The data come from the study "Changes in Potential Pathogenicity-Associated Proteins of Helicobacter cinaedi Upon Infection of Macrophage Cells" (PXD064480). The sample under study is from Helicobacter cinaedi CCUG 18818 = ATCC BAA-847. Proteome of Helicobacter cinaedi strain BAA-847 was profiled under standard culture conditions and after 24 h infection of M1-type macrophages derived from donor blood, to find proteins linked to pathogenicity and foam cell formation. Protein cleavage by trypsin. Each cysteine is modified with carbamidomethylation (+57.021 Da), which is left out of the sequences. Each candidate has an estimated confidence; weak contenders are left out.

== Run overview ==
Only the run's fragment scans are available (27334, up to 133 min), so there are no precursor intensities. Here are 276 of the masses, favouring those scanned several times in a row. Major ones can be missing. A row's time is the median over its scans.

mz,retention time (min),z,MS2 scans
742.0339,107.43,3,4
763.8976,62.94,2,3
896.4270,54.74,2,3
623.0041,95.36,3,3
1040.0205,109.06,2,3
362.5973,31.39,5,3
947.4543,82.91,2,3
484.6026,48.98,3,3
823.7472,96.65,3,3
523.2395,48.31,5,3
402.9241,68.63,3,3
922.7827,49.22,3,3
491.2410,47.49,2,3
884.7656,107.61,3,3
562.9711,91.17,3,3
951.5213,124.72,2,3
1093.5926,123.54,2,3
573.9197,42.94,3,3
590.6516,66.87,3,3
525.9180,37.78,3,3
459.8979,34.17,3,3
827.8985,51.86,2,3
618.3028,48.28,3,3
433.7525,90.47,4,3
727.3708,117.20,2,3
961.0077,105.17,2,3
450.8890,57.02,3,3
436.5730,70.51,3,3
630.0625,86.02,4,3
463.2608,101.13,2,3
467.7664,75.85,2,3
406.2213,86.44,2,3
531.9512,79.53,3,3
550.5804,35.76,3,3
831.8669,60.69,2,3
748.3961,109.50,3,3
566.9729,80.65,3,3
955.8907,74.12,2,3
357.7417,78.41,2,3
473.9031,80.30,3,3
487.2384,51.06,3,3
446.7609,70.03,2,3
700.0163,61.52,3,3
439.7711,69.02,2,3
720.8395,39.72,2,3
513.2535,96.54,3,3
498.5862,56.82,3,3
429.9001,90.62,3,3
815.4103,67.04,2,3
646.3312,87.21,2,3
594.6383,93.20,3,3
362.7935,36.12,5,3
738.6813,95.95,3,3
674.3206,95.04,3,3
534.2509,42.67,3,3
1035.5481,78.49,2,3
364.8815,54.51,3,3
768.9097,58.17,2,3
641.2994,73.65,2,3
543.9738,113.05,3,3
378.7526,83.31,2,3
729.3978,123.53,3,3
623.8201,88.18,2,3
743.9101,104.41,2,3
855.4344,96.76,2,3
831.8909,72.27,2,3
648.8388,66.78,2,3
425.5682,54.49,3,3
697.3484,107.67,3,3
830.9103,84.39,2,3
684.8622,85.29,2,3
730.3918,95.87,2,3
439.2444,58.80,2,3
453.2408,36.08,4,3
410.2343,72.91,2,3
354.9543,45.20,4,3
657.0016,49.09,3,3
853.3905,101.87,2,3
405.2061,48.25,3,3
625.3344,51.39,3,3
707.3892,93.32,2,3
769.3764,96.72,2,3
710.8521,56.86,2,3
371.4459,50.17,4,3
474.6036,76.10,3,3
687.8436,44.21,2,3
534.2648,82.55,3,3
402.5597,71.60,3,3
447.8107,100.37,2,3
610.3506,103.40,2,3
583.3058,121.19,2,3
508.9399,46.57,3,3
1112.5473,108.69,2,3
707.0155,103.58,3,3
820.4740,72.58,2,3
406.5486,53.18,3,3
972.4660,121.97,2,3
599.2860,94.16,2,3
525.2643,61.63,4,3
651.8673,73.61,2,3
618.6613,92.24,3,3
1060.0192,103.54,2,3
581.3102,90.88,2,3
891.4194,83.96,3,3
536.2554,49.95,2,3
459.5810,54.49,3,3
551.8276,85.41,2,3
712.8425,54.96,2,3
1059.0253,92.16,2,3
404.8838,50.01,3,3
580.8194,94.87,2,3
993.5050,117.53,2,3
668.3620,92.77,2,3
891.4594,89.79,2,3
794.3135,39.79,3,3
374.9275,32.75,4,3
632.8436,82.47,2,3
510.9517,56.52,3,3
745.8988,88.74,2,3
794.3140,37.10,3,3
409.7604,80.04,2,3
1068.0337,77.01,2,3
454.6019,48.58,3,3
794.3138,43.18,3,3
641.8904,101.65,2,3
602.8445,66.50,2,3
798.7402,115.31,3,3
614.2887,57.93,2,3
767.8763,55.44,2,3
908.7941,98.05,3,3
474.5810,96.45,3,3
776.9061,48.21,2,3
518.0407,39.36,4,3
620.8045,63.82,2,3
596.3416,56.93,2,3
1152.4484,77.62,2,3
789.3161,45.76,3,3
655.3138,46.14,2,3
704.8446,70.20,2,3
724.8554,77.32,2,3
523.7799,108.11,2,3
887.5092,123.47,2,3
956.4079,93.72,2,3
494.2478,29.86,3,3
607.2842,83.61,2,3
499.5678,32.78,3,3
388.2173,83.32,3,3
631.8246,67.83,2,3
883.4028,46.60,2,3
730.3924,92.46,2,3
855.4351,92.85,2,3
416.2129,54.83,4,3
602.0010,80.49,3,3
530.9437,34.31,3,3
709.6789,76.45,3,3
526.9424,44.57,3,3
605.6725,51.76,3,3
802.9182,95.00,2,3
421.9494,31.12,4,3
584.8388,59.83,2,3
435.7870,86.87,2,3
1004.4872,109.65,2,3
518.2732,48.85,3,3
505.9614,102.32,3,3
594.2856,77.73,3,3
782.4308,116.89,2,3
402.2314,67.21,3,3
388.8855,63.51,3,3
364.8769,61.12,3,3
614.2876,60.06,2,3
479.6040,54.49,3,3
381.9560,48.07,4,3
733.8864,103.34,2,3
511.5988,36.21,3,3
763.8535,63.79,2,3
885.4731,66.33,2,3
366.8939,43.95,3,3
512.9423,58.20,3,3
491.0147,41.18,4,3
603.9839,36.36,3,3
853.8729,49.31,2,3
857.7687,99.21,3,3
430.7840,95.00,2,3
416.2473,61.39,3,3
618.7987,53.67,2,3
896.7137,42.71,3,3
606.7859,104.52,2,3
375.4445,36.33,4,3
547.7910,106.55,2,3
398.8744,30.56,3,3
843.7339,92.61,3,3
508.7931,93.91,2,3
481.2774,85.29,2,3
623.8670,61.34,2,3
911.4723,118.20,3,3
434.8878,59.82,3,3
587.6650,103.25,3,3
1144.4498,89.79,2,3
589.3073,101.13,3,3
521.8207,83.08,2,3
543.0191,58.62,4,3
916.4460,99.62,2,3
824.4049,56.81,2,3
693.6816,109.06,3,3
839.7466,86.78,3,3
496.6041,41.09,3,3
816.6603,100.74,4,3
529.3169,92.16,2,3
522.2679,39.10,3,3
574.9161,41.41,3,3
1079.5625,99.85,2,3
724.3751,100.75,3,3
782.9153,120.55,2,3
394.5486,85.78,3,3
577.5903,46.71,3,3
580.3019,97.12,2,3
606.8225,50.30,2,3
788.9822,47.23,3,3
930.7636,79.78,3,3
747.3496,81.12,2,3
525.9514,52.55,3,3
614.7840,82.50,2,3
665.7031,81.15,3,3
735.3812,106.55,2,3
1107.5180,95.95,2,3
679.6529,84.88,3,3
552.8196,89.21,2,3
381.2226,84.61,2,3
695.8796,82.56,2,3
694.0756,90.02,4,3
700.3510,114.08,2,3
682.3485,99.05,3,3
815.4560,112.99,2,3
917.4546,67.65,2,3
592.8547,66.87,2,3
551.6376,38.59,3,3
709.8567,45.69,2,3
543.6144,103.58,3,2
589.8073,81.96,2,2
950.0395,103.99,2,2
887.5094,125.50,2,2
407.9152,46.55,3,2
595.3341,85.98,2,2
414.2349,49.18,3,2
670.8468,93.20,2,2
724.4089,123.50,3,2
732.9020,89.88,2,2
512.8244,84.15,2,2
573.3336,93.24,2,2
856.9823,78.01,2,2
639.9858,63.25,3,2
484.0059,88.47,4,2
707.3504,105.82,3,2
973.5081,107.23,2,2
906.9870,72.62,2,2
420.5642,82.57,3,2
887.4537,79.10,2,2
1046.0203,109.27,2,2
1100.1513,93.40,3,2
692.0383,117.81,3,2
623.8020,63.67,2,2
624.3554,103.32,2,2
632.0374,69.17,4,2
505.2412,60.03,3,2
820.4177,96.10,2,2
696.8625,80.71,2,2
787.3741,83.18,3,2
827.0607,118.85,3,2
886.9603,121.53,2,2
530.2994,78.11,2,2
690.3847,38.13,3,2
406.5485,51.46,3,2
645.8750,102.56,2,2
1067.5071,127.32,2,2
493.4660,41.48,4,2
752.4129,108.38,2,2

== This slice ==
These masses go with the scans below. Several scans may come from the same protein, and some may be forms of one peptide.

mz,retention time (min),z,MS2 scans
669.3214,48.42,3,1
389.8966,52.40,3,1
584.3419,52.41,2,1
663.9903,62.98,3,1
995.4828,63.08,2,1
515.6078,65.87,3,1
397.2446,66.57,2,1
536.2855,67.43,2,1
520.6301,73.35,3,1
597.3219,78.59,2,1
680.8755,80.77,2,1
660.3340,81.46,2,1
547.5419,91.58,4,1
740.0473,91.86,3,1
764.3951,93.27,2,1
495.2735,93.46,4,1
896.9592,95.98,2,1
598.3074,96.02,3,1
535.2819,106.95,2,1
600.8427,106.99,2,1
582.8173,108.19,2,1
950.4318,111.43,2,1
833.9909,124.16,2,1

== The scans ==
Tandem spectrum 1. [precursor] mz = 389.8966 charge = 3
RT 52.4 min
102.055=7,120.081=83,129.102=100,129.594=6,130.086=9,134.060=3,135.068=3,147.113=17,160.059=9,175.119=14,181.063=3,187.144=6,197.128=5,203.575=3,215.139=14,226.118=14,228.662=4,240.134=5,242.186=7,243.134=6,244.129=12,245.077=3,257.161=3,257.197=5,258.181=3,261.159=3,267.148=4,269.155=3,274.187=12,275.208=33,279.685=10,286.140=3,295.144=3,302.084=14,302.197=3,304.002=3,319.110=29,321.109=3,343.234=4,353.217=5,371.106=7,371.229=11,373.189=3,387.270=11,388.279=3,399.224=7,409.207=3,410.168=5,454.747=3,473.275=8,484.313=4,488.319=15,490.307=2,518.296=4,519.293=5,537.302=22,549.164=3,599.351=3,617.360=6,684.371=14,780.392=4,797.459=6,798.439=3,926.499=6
Sequence: LKELFFDKK
Conf.: 0.99
Source protein: Exopolyphosphatase (ppx, A0AAI8QG52)
Peaks accounted for: 102.055 Imm-E, 120.081 Imm-F, 129.102 y1-H2O+, 129.594 y2-NH3++, 130.086 y1-NH3+, 147.113 y1+, 242.186 b2+, 257.197 y2-H2O+, 258.181 y2-NH3+, 269.155 y4++, 275.208 y2+, 343.234 a3+, 353.217 b3-H2O+, 371.229 b3+, 410.168 internal-FFD, 454.747 y7-H2O++, 484.313 b4+, 518.296 internal-KELF, 519.293 y4-H2O+, 537.302 y4+, 684.371 y5+, 797.459 y6+, 926.499 y7+

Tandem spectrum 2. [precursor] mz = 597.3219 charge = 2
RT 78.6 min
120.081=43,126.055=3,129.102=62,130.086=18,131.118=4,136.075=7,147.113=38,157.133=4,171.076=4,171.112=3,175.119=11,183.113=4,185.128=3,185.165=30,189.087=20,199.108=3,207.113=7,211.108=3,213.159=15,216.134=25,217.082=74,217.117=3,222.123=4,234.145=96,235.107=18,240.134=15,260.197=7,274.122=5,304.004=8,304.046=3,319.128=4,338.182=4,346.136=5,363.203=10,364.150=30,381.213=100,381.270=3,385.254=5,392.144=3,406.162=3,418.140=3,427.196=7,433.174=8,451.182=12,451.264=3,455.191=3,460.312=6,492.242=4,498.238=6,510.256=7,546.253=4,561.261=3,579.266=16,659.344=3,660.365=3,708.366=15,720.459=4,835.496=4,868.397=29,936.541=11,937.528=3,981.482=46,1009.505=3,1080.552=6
Sequence: LVLCEQIYR
Conf.: 0.99
Source protein: Ribosomal RNA large subunit methyltransferase H (rlmH, A0ABN0BAA2)
Peaks accounted for: 136.075 Imm-Y, 175.119 y1+, 185.165 a2+, 213.159 b2+, 338.182 y2+, 451.264 y3+, 708.366 y5+, 868.397 y6+, 981.482 y7+, 1080.552 y8+

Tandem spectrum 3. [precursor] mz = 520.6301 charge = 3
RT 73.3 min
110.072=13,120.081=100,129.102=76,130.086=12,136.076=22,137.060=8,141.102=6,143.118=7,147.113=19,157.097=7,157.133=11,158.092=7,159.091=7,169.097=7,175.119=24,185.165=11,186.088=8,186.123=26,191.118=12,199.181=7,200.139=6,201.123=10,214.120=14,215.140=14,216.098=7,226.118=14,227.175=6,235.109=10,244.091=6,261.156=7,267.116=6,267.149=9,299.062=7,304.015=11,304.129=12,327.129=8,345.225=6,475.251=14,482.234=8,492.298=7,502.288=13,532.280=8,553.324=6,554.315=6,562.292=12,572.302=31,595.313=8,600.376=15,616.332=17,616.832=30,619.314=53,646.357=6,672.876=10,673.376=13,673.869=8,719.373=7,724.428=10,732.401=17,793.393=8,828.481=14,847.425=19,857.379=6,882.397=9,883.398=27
Sequence: AKITSVIDIGSNSVR
Conf.: 0.99
Source protein: Exopolyphosphatase (ppx, A0AAI8QG52)
Peaks accounted for: 158.092 y1-NH3+, 175.119 y1+, 200.139 b2+, 562.292 y5+, 600.376 b6+, 619.314 y6+, 732.401 y7+, 828.481 b8+, 847.425 y8+

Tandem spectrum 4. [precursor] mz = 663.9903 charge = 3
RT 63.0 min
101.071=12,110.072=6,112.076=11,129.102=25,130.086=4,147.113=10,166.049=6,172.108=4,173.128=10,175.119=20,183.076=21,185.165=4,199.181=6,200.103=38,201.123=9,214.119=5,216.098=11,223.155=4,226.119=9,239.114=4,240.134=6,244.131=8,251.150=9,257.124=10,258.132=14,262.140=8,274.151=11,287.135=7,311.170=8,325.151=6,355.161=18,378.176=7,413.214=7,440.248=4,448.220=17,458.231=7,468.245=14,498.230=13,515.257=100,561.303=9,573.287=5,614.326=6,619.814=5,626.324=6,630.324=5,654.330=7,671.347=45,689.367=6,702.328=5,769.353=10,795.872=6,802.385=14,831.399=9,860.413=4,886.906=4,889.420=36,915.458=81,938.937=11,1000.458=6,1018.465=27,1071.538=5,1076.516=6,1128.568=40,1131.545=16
Sequence: ISQASEDKLESMGVPQDR
Conf.: 0.99
Source protein: Exopolyphosphatase (ppx, A0AAI8QG52)
Peaks accounted for: 101.071 Imm-Q, 172.108 internal-QA-CO, 173.128 a2+, 175.119 y1+, 200.103 internal-QA, 201.123 b2+, 216.098 internal-SQ, 226.119 internal-PQ, 244.131 internal-DK, 258.132 y4++, 287.135 internal-SQA, 311.170 b3-H2O+, 498.230 y4-NH3+, 515.257 y4+, 614.326 y5+, 630.324 y11++, 671.347 y6+, 795.872 y14++, 802.385 y7+, 831.399 y15++, 886.906 y16-NH3++, 889.420 y8+, 938.937 y17++, 1000.458 y9-H2O+, 1018.465 y9+, 1131.545 y10+

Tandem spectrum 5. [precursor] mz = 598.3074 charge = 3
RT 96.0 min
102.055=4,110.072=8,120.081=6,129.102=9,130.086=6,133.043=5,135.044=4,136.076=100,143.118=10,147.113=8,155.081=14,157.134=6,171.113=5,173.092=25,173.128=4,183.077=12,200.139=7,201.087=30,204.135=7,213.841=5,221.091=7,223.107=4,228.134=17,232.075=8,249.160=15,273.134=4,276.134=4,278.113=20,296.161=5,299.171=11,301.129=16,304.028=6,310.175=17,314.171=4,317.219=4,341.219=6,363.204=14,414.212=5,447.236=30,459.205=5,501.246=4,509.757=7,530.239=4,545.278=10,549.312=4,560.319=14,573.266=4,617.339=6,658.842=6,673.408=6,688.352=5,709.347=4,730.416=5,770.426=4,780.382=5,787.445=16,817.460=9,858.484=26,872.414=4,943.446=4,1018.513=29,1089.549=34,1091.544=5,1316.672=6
Sequence: EALYGGIACANLLHYK
Conf.: 0.99
Source protein: Exopolyphosphatase (ppx, A0AAI8QG52)
Peaks accounted for: 102.055 a1+, 110.072 Imm-H, 129.102 y1-H2O+, 130.086 y1-NH3+, 133.043 Imm-C(cam), 136.076 Imm-Y, 143.118 internal-GI-CO, 147.113 y1+, 171.113 internal-GI, 173.092 a2+, 183.077 b2-H2O+, 200.139 internal-NL-CO, 201.087 b2+, 221.091 internal-YG, 228.134 internal-NL, 232.075 internal-AC, 273.134 internal-HY-CO, 278.113 internal-YGG, 296.161 b3-H2O+, 299.171 internal-ANL, 301.129 internal-HY, 310.175 y2+, 314.171 b3+, 341.219 internal-NLL, 414.212 internal-LHY, 447.236 y3+, 459.205 internal-CANL, 501.246 y8-NH3++, 509.757 y8++, 545.278 y9++, 560.319 y4+, 573.266 b6-H2O+, 658.842 y12++, 673.408 y5+, 770.426 y6-NH3+, 787.445 y6+, 858.484 y7+, 1018.513 y8+, 1089.549 y9+, 1316.672 y12+

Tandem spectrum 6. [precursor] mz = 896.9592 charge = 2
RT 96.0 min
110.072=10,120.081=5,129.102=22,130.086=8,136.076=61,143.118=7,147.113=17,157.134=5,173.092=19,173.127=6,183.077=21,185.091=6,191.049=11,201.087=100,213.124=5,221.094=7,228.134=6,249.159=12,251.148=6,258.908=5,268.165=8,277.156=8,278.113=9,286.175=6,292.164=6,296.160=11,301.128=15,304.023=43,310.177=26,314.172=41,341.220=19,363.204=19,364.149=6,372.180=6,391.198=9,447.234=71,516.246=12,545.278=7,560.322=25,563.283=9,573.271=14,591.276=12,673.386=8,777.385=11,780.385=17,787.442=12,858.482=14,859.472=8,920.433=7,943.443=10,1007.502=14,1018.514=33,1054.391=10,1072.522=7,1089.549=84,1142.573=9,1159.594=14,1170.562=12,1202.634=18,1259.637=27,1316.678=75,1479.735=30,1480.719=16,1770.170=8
The same neutral mass as scan 5, in a different charge state and at about the same time. The peaks in common include that scan's y3+, y4+, y6+, y7+, y8+, y9+, y9++ and y12+.
Sequence: EALYGGIACANLLHYK
Conf.: 0.99
Source protein: Exopolyphosphatase (ppx, A0AAI8QG52)
Peaks accounted for: 110.072 Imm-H, 129.102 y1-H2O+, 130.086 y1-NH3+, 136.076 Imm-Y, 147.113 y1+, 173.092 a2+, 183.077 b2-H2O+, 201.087 b2+, 221.094 internal-YG, 228.134 internal-NL, 249.159 internal-LY-CO, 251.148 internal-LH, 277.156 internal-LY, 278.113 internal-YGG, 286.175 a3+, 292.164 y2-H2O+, 296.160 b3-H2O+, 301.128 internal-HY, 310.177 y2+, 314.172 b3+, 341.220 internal-NLL, 391.198 internal-LYGG, 447.234 y3+, 516.246 b5-H2O+, 545.278 y9++, 560.322 y4+, 563.283 a6+, 573.271 b6-H2O+, 591.276 b6+, 787.442 y6+, 858.482 y7+, 1018.514 y8+, 1072.522 y9-NH3+, 1089.549 y9+, 1202.634 y10+, 1316.678 y12+, 1479.735 y13+

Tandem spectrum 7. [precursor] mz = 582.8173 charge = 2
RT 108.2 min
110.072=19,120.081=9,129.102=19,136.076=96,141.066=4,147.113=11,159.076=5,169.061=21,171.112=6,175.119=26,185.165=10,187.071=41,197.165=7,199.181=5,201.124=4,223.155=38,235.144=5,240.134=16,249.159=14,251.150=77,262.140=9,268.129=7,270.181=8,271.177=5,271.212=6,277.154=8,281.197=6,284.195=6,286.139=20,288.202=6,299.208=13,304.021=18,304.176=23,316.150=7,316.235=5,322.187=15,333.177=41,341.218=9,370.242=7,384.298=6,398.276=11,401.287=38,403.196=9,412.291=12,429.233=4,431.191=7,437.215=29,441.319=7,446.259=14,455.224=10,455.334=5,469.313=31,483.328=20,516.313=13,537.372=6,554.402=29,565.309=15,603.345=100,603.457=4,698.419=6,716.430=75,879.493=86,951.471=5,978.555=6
Sequence: EGVYLSDLLR
Conf.: 0.99
Source protein: Exopolyphosphatase (ppx, A0AAI8QG52)
Peaks accounted for: 136.076 Imm-Y, 159.076 a2+, 169.061 b2-H2O+, 175.119 y1+, 187.071 b2+, 201.124 internal-LS, 249.159 internal-YL-CO, 268.129 b3-H2O+, 271.177 y2-NH3+, 277.154 internal-YL, 286.139 b3+, 288.202 y2+, 316.150 internal-LSD, 401.287 y3+, 429.233 internal-LSDL, 431.191 b4-H2O+, 516.313 y4+, 603.345 y5+, 698.419 y6-H2O+, 716.430 y6+, 879.493 y7+, 978.555 y8+

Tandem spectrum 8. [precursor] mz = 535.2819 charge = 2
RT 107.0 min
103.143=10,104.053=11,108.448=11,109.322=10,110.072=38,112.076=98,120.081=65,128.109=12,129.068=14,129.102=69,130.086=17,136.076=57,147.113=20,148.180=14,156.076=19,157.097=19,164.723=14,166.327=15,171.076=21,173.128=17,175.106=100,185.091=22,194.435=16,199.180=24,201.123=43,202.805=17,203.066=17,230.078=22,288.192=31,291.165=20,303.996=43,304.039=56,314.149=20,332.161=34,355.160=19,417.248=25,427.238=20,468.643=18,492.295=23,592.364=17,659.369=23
Sequence: no peptide assigned

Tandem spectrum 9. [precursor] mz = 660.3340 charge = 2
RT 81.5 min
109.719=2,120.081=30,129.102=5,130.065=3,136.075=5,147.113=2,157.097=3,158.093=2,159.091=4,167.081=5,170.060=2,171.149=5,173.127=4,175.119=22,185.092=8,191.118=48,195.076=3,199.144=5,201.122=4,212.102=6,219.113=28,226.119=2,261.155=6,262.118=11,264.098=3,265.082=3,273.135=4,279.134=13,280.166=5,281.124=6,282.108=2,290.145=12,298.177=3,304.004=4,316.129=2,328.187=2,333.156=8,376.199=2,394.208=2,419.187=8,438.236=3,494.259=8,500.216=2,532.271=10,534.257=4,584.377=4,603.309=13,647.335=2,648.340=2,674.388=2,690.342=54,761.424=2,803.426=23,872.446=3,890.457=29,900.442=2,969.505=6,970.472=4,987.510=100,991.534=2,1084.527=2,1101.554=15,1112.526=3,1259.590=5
Sequence: AFNPSISAIEDR
Conf.: 0.99
Source protein: Exopolyphosphatase (ppx, A0AAI8QG52)
Peaks accounted for: 120.081 Imm-F, 157.097 internal-PS-CO, 158.093 y1-NH3+, 167.081 internal-PS-H2O, 173.127 internal-SI-CO, 175.119 y1+, 185.092 internal-PS, 191.118 a2+, 201.122 internal-SI, 212.102 internal-NP, 219.113 b2+, 262.118 internal-FN, 280.166 internal-PSI-H2O, 290.145 y2+, 298.177 internal-PSI, 316.129 b3-NH3+, 333.156 b3+, 419.187 y3+, 494.259 y9++, 500.216 b5-NH3+, 532.271 y4+, 603.309 y5+, 690.342 y6+, 803.426 y7+, 872.446 y8-H2O+, 890.457 y8+, 969.505 y9-H2O+, 987.510 y9+, 1084.527 y10-NH3+, 1101.554 y10+

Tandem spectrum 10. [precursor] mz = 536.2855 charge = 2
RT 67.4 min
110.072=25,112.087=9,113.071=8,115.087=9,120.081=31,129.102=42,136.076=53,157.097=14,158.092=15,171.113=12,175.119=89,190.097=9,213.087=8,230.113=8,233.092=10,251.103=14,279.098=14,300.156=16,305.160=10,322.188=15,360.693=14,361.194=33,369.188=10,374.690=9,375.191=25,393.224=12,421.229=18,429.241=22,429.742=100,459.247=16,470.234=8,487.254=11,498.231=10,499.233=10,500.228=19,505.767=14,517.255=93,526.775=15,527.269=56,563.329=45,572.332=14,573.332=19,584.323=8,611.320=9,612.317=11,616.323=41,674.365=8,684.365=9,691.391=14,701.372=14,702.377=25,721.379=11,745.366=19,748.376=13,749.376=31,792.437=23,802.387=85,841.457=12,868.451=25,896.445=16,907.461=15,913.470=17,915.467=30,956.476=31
Sequence: GVLGEVPMNR
Conf.: 0.99
Source protein: Exopolyphosphatase (ppx, A0AAI8QG52)
Peaks accounted for: 112.087 Imm-R-NH3, 129.102 a2+, 157.097 b2+, 158.092 y1-NH3+, 175.119 y1+, 300.156 internal-LGE, 500.228 y4-NH3+, 517.255 y4+, 616.323 y5+, 745.366 y6+, 802.387 y7+, 915.467 y8+

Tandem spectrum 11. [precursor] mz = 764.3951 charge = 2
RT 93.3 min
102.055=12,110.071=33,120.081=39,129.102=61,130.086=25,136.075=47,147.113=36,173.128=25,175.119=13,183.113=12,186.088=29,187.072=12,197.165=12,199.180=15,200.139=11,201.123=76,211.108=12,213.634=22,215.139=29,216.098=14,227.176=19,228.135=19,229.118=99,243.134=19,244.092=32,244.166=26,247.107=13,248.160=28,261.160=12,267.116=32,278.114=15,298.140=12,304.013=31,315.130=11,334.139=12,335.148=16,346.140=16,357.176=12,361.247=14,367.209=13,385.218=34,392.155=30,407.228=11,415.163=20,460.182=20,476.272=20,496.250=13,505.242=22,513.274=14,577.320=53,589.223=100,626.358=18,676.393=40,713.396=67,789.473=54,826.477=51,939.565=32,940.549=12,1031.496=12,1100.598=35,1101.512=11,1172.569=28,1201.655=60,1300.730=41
Sequence: (-17.03)-QYANELLSIQHTK
Conf.: 0.99
Source protein: Dehydratase (HCBAA847_0814, A0AAI8QGK4)
Peaks accounted for: 102.055 Imm-E, 110.071 Imm-H, 129.102 y1-H2O+, 130.086 y1-NH3+, 136.075 Imm-Y, 147.113 y1+, 247.107 a2+, 248.160 y2+, 315.130 internal-ANE, 346.140 b3+, 357.176 internal-NEL, 367.209 y3-H2O+, 385.218 y3+, 460.182 b4+, 496.250 y4-NH3+, 513.274 y4+, 589.223 b5+, 626.358 y5+, 713.396 y6+, 826.477 y7+, 939.565 y8+

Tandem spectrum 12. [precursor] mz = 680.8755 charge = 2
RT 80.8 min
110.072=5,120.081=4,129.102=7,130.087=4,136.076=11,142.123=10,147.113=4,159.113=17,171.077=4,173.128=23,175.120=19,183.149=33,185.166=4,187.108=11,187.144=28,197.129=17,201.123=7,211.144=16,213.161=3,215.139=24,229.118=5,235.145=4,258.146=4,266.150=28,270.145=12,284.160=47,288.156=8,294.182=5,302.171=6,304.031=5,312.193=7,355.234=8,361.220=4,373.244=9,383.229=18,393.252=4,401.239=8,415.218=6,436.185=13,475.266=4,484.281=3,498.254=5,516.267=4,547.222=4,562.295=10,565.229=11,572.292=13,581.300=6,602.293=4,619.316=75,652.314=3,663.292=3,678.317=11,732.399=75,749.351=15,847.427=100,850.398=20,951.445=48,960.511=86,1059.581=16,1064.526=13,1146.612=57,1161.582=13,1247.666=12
Relative to scan 3, the neutral mass is about 199.13 Da lighter. Recurring here: that scan's y1+, y5+, y6+, y7+ and y8+. Shifted by that mass: that scan's b6+ to 401.239 (b4+ here).
Sequence: ITSVIDIGSNSVR
Conf.: 0.99
Source protein: Exopolyphosphatase (ppx, A0AAI8QG52)
Peaks accounted for: 159.113 internal-SV-CO, 175.120 y1+, 185.166 internal-VI-CO, 187.108 internal-SV, 187.144 a2+, 197.129 b2-H2O+, 201.123 internal-ID-CO, 213.161 internal-VI, 215.139 b2+, 229.118 internal-ID, 258.146 internal-IGS, 270.145 internal-TSV-H2O, 284.160 b3-H2O+, 288.156 internal-TSV, 302.171 b3+, 361.220 y3+, 373.244 a4+, 383.229 b4-H2O+, 401.239 b4+, 415.218 internal-SVID, 475.266 y4+, 562.295 y5+, 602.293 y6-NH3+, 619.316 y6+, 732.399 y7+, 847.427 y8+, 960.511 y9+, 1059.581 y10+, 1146.612 y11+, 1247.666 y12+

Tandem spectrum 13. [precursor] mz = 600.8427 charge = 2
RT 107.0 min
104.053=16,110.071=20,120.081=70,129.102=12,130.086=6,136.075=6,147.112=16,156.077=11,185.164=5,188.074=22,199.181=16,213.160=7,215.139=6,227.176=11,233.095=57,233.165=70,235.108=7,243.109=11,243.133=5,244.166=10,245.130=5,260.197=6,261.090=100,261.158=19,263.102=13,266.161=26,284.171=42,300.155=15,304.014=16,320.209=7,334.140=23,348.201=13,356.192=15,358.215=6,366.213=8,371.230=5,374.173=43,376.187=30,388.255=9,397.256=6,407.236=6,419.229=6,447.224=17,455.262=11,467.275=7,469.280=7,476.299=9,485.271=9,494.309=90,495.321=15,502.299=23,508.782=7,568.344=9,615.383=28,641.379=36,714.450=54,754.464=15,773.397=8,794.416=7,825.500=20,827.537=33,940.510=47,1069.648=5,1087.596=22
Sequence: IFDALFPLHK
Conf.: 0.99
Source protein: Exopolyphosphatase (ppx, A0AAI8QG52)
Peaks accounted for: 110.071 Imm-H, 120.081 Imm-F, 129.102 y1-H2O+, 130.086 y1-NH3+, 147.112 y1+, 233.165 a2+, 235.108 internal-FD-CO, 245.130 internal-FP, 261.158 b2+, 263.102 internal-FD, 266.161 y2-H2O+, 284.171 y2+, 300.155 internal-DAL, 334.140 internal-FDA, 348.201 internal-PLH, 358.215 internal-LFP, 376.187 b3+, 397.256 y3+, 419.229 a4+, 447.224 b4+, 476.299 y4-H2O+, 494.309 y4+, 641.379 y5+, 754.464 y6+, 825.500 y7+, 1087.596 y9+
Probable co-eluting peptide: MELIVLNQIK (2+), giving 260.197 y2+, 261.090 b2+, 374.173 b3+, 388.255 y3+, 502.299 y4+, 615.383 y5+, 714.450 y6+, 827.537 y7+

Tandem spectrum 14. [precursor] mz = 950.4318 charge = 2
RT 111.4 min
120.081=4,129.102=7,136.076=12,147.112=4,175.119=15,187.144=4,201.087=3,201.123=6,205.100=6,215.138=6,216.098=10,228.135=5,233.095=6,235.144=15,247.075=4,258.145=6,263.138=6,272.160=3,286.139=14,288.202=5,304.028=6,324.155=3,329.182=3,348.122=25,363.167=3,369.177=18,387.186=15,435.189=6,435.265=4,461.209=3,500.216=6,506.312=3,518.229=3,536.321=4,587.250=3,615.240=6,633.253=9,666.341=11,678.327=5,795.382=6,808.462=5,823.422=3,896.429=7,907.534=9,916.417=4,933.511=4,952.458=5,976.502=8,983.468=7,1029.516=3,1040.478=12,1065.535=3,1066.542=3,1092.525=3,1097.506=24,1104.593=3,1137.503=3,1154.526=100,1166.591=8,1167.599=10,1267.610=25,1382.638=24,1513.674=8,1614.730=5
Sequence: DGITMDIGGGSTECAFIR
Conf.: 0.99
Source protein: Exopolyphosphatase (ppx, A0AAI8QG52)
Peaks accounted for: 120.081 Imm-F, 175.119 y1+, 187.144 internal-IT-CO, 205.100 internal-TM-CO, 215.138 internal-IT, 228.135 internal-IGG, 233.095 internal-TM, 247.075 internal-MD, 258.145 a3+, 272.160 internal-GIT, 286.139 b3+, 288.202 y2+, 348.122 internal-TMD, 369.177 b4-H2O+, 387.186 b4+, 435.265 y3+, 461.209 internal-ITMD, 500.216 b5-H2O+, 506.312 y4+, 518.229 b5+, 615.240 b6-H2O+, 633.253 b6+, 666.341 y5+, 795.382 y6+, 896.429 y7+, 983.468 y8+, 1040.478 y9+, 1097.506 y10+, 1137.503 y11-NH3+, 1154.526 y11+, 1267.610 y12+, 1382.638 y13+, 1513.674 y14+, 1614.730 y15+

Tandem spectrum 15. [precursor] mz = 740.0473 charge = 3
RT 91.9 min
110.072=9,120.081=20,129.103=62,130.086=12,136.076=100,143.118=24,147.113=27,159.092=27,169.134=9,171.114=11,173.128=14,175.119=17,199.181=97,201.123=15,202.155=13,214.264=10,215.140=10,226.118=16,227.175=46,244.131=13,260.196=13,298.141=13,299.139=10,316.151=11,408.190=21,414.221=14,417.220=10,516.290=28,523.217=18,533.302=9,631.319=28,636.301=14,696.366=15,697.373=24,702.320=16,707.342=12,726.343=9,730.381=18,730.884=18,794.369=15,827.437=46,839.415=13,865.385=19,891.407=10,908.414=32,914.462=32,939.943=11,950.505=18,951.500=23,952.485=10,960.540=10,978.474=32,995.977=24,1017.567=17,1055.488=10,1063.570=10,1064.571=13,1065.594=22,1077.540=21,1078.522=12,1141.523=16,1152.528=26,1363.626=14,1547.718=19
Sequence: IILSDKPSPNPFNSALDCTK via the M+1 peak
Conf.: 0.99
Source protein: Dehydratase (HCBAA847_0814, A0AAI8QGK4)
Peaks accounted for: 120.081 Imm-F, 129.103 y1-H2O+, 130.086 y1-NH3+, 147.113 y1+, 199.181 a2+, 227.175 b2+, 298.141 internal-LSD-H2O, 316.151 internal-LSD, 408.190 y3+, 523.217 y4+, 533.302 b10++, 636.301 y5+, 707.342 y6+, 794.369 y7+, 908.414 y8+, 995.977 y18++, 1055.488 y9+, 1065.594 b10+, 1152.528 y10+, 1363.626 y12+, 1547.718 y14+

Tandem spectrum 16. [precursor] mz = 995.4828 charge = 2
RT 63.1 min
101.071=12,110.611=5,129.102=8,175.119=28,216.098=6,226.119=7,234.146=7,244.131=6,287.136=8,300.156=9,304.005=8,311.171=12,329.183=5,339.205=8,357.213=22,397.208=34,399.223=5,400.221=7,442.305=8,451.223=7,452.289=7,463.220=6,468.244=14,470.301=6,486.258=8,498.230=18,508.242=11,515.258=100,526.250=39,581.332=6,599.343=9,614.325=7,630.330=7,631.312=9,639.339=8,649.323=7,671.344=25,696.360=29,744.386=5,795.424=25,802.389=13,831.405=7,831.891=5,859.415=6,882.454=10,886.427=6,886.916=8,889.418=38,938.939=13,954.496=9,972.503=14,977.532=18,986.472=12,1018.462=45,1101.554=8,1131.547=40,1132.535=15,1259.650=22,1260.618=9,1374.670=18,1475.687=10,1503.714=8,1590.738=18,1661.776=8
The same neutral mass as scan 4, at another charge and at about the same time. Shared peaks include that scan's y6+, y7+, y8+, y9+, y10+, y11++, y15++ and y17++.
Sequence: ISQASEDKLESMGVPQDR
Conf.: 0.99
Source protein: Exopolyphosphatase (ppx, A0AAI8QG52)
Peaks accounted for: 101.071 Imm-Q, 175.119 y1+, 216.098 internal-SQ, 226.119 internal-PQ, 244.131 internal-DK, 287.136 internal-SQA, 311.171 b3-H2O+, 329.183 b3+, 357.213 internal-DKL, 400.221 b4+, 486.258 internal-EDKL, 498.230 y4-NH3+, 515.258 y4+, 614.325 y5+, 630.330 y11++, 671.344 y6+, 802.389 y7+, 831.405 y15++, 859.415 b8+, 886.427 y16-H2O++, 886.916 y16-NH3++, 889.418 y8+, 938.939 y17++, 954.496 b9-H2O+, 972.503 b9+, 986.472 precursor-H2O++, 1018.462 y9+, 1101.554 b10+, 1131.547 y10+, 1259.650 y11+, 1374.670 y12+, 1475.687 b14+, 1503.714 y13+, 1590.738 y14+, 1661.776 y15+

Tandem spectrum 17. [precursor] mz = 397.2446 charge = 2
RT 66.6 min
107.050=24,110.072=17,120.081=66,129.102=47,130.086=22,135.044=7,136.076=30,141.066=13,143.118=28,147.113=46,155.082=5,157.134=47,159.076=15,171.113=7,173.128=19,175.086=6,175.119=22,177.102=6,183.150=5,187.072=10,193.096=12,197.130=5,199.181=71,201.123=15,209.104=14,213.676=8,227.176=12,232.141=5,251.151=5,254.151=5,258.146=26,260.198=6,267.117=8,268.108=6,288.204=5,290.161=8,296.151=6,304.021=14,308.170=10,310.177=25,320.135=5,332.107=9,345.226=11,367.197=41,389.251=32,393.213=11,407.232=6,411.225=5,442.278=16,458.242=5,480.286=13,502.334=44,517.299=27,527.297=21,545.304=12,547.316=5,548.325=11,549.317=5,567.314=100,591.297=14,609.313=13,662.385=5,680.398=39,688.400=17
Sequence: LLSLGYK
Conf.: 0.99
Source protein: Dehydratase (HCBAA847_0814, A0AAI8QGK4)
Peaks accounted for: 129.102 y1-H2O+, 130.086 y1-NH3+, 136.076 Imm-Y, 147.113 y1+, 199.181 a2+, 227.176 b2+, 258.146 internal-SLG, 310.177 y2+, 367.197 y3+, 480.286 y4+, 567.314 y5+, 662.385 y6-H2O+, 680.398 y6+

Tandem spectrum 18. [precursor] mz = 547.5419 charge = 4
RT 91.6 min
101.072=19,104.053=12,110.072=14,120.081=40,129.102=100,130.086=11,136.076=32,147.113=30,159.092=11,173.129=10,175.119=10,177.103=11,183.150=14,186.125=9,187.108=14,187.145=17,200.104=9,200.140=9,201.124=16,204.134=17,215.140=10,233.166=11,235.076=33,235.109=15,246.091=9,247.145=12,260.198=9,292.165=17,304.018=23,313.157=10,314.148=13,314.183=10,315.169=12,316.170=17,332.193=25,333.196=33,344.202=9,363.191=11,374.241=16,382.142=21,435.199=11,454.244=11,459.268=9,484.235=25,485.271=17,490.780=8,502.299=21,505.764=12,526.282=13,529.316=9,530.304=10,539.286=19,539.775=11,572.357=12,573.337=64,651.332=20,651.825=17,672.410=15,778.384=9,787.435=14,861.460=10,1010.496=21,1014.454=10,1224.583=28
Sequence: KYPIAELHGYEVDVAQNLK
Conf.: 0.99
Source protein: Exopolyphosphatase (ppx, A0AAI8QG52)
Peaks accounted for: 101.072 Imm-Q, 110.072 Imm-H, 129.102 y1-H2O+, 130.086 y1-NH3+, 136.076 Imm-Y, 147.113 y1+, 260.198 y2+, 292.165 b2+, 314.148 internal-AQN, 374.241 y3+, 485.271 b4-NH3+, 502.299 b4+, 573.337 b5+, 651.332 b11++, 672.410 y6+, 787.435 y7+

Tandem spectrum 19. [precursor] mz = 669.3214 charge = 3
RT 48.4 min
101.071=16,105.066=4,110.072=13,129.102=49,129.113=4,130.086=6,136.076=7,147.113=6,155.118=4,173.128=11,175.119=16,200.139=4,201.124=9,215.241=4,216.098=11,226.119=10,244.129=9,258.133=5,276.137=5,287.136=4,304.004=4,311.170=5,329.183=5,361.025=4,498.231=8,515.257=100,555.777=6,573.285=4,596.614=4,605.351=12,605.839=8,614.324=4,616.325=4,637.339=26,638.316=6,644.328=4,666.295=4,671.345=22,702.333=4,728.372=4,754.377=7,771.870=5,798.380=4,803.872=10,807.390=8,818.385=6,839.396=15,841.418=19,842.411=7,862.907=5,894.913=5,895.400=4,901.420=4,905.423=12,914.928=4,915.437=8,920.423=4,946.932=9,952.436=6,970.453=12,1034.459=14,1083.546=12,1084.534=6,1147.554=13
Against scan 16, the neutral mass is about 15.99 Da heavier. The peaks in common include that scan's b3+, y1+, y4+, y5+ and y6+. Shifted by that mass, divided by the ion's charge: scan 16's y7+ to 818.385, y8+ to 905.423, y9+ to 1034.459, y10+ to 1147.554, y11++ to 638.316.
Sequence: ISQASEDKLESM(+15.99)GVPQDR
Conf.: 0.99
Source protein: Exopolyphosphatase (ppx, A0AAI8QG52)
Peaks accounted for: 101.071 Imm-Q, 129.113 Imm-R, 173.128 a2+, 175.119 y1+, 201.124 b2+, 216.098 internal-SQ, 226.119 internal-PQ, 244.129 internal-DK, 258.133 y4++, 287.136 internal-SQA, 311.170 b3-H2O+, 329.183 b3+, 498.231 y4-NH3+, 515.257 y4+, 614.324 y5+, 638.316 y11++, 671.345 y6+, 771.870 y14-CH4SO++, 803.872 y14++, 807.390 y15-CH4SO++, 818.385 y7+, 839.396 y15++, 841.418 b8-H2O+, 894.913 y16-NH3++, 905.423 y8+, 946.932 y17++, 970.453 y9-CH4SO+, 1034.459 y9+, 1083.546 b10-H2O+, 1084.534 b10-NH3+, 1147.554 y10+

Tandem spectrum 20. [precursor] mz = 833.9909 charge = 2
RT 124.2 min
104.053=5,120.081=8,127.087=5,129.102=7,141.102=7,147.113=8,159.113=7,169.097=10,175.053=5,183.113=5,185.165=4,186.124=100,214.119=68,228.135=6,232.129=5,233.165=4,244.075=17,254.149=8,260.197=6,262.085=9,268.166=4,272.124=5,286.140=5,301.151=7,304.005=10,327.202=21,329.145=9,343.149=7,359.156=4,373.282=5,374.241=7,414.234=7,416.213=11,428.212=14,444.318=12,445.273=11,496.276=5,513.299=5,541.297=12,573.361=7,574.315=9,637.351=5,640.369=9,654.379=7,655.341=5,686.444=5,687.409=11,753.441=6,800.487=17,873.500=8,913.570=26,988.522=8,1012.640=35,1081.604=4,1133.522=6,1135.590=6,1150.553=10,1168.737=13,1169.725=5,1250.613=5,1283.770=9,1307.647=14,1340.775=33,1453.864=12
Sequence: unknown

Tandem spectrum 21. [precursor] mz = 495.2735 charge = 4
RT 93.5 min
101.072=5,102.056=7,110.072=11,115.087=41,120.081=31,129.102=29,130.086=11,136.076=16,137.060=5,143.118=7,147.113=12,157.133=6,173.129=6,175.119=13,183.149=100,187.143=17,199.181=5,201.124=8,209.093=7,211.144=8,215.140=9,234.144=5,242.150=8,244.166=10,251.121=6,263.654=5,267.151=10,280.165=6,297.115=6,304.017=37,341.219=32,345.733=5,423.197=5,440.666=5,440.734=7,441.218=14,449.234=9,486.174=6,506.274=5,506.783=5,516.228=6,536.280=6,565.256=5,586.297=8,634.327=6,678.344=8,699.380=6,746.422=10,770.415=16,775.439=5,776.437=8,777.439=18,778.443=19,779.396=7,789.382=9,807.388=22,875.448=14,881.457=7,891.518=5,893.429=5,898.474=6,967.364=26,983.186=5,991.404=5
Sequence: TTHTIAQTLIQALHSQSK
Conf.: 0.90
Source protein: Dehydratase (HCBAA847_0814, A0AAI8QGK4)
Peaks accounted for: 101.072 Imm-Q, 110.072 Imm-H, 129.102 y1-H2O+, 130.086 y1-NH3+, 147.113 y1+, 234.144 y2+, 423.197 b4-H2O+, 440.734 y8-H2O++, 449.234 y4+, 536.280 b5-H2O+, 586.297 y5+, 699.380 y6+, 770.415 y7+, 881.457 y8-NH3+, 898.474 y8+

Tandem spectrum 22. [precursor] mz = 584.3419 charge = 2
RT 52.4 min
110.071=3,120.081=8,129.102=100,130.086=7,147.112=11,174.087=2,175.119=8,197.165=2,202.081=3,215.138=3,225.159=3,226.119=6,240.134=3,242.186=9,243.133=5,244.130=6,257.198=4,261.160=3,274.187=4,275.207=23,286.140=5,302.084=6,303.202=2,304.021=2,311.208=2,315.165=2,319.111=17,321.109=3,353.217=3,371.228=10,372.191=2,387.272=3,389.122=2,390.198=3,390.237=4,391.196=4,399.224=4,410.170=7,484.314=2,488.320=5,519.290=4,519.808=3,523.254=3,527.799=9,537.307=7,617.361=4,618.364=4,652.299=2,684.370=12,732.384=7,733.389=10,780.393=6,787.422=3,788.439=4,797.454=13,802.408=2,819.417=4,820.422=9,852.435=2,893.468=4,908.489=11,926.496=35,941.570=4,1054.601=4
The same neutral mass as scan 1, at another charge and at about the same time. Shared peaks include that scan's b3+, b4+, y1+, y2+, y4+, y5+, y6+ and y7+.
Sequence: LKELFFDKK
Conf.: 0.99
Source protein: Exopolyphosphatase (ppx, A0AAI8QG52)
Peaks accounted for: 120.081 Imm-F, 129.102 y1-H2O+, 130.086 y1-NH3+, 147.112 y1+, 225.159 b2-NH3+, 242.186 b2+, 257.198 y2-H2O+, 275.207 y2+, 353.217 b3-H2O+, 371.228 b3+, 390.237 y3+, 391.196 internal-FDK, 410.170 internal-FFD, 484.314 b4+, 519.290 y4-H2O+, 523.254 internal-LFFD, 527.799 y8++, 537.307 y4+, 684.370 y5+, 797.454 y6+, 893.468 b7+, 908.489 y7-H2O+, 926.496 y7+, 1054.601 y8+

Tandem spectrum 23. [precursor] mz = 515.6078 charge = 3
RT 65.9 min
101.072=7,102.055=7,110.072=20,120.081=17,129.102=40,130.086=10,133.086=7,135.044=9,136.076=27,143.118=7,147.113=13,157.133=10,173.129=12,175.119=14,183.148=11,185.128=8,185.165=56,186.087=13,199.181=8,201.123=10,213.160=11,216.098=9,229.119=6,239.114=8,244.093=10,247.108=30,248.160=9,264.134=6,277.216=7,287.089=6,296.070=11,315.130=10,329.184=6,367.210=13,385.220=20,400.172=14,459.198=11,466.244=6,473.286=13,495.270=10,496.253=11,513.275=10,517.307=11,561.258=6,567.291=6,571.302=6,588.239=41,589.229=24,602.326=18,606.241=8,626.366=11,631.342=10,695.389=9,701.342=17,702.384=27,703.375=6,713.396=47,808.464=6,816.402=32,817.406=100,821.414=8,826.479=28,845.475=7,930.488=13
Against scan 11, the neutral mass is about 17.03 Da heavier. The peaks in common include that scan's y1+, y2+, y3+, y4+, y5+, y6+ and y7+.
Sequence: QYANELLSIQHTK
Conf.: 0.99
Source protein: Dehydratase (HCBAA847_0814, A0AAI8QGK4)
Peaks accounted for: 101.072 a1+, 102.055 Imm-E, 110.072 Imm-H, 129.102 y1-H2O+, 130.086 y1-NH3+, 136.076 Imm-Y, 147.113 y1+, 248.160 y2+, 264.134 a2+, 315.130 internal-ANE, 329.184 internal-SIQ, 367.210 y3-H2O+, 385.220 y3+, 459.198 b4-H2O+, 466.244 internal-SIQH, 495.270 y4-H2O+, 496.253 y4-NH3+, 513.275 y4+, 588.239 b5-H2O+, 589.229 b5-NH3+, 626.366 y5+, 695.389 y6-H2O+, 713.396 y6+, 808.464 y7-H2O+, 826.479 y7+

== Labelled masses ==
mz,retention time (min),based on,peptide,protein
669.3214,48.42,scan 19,ISQASEDKLESM(+15.99)GVPQDR,ppx
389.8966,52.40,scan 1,LKELFFDKK,ppx
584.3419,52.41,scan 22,LKELFFDKK,ppx
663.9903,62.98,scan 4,ISQASEDKLESMGVPQDR,ppx
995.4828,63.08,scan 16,ISQASEDKLESMGVPQDR,ppx
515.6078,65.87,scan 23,QYANELLSIQHTK,Dehydratase (A0AAI8QGK4)
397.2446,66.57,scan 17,LLSLGYK,Dehydratase (A0AAI8QGK4)
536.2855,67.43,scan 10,GVLGEVPMNR,ppx
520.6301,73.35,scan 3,AKITSVIDIGSNSVR,ppx
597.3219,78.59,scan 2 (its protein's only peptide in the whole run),LVLCEQIYR,rlmH (rests on one peptide)
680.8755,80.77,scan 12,ITSVIDIGSNSVR,ppx
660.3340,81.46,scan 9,AFNPSISAIEDR,ppx
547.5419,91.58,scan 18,KYPIAELHGYEVDVAQNLK,ppx
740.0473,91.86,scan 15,IILSDKPSPNPFNSALDCTK via the M+1 peak,Dehydratase (A0AAI8QGK4)
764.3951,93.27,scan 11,(-17.03)-QYANELLSIQHTK,Dehydratase (A0AAI8QGK4)
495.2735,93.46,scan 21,TTHTIAQTLIQALHSQSK,Dehydratase (A0AAI8QGK4)
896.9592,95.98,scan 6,EALYGGIACANLLHYK,ppx
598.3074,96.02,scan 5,EALYGGIACANLLHYK,ppx
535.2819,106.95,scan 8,unassigned,-
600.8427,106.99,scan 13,IFDALFPLHK,ppx
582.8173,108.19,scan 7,EGVYLSDLLR,ppx
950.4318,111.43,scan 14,DGITMDIGGGSTECAFIR,ppx
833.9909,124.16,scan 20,unassigned,-

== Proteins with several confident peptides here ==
- Scans 1, 3, 4, 5, 6, 7, 9, 10, 12, 13, 14, 16, 18, 19 and 22: 11 peptides of Exopolyphosphatase (ppx, A0AAI8QG52). These scans cover residues 2-16, 49-58, 115-148, 165-173, 218-236, 241-258, 290-299, 308-319 and 337-346 of its 490 residues.
- Scans 11, 15, 17, 21 and 23: 4 peptides of Dehydratase (HCBAA847_0814, A0AAI8QGK4). These scans cover residues 21-27, 259-296 and 314-326 of its 330 residues.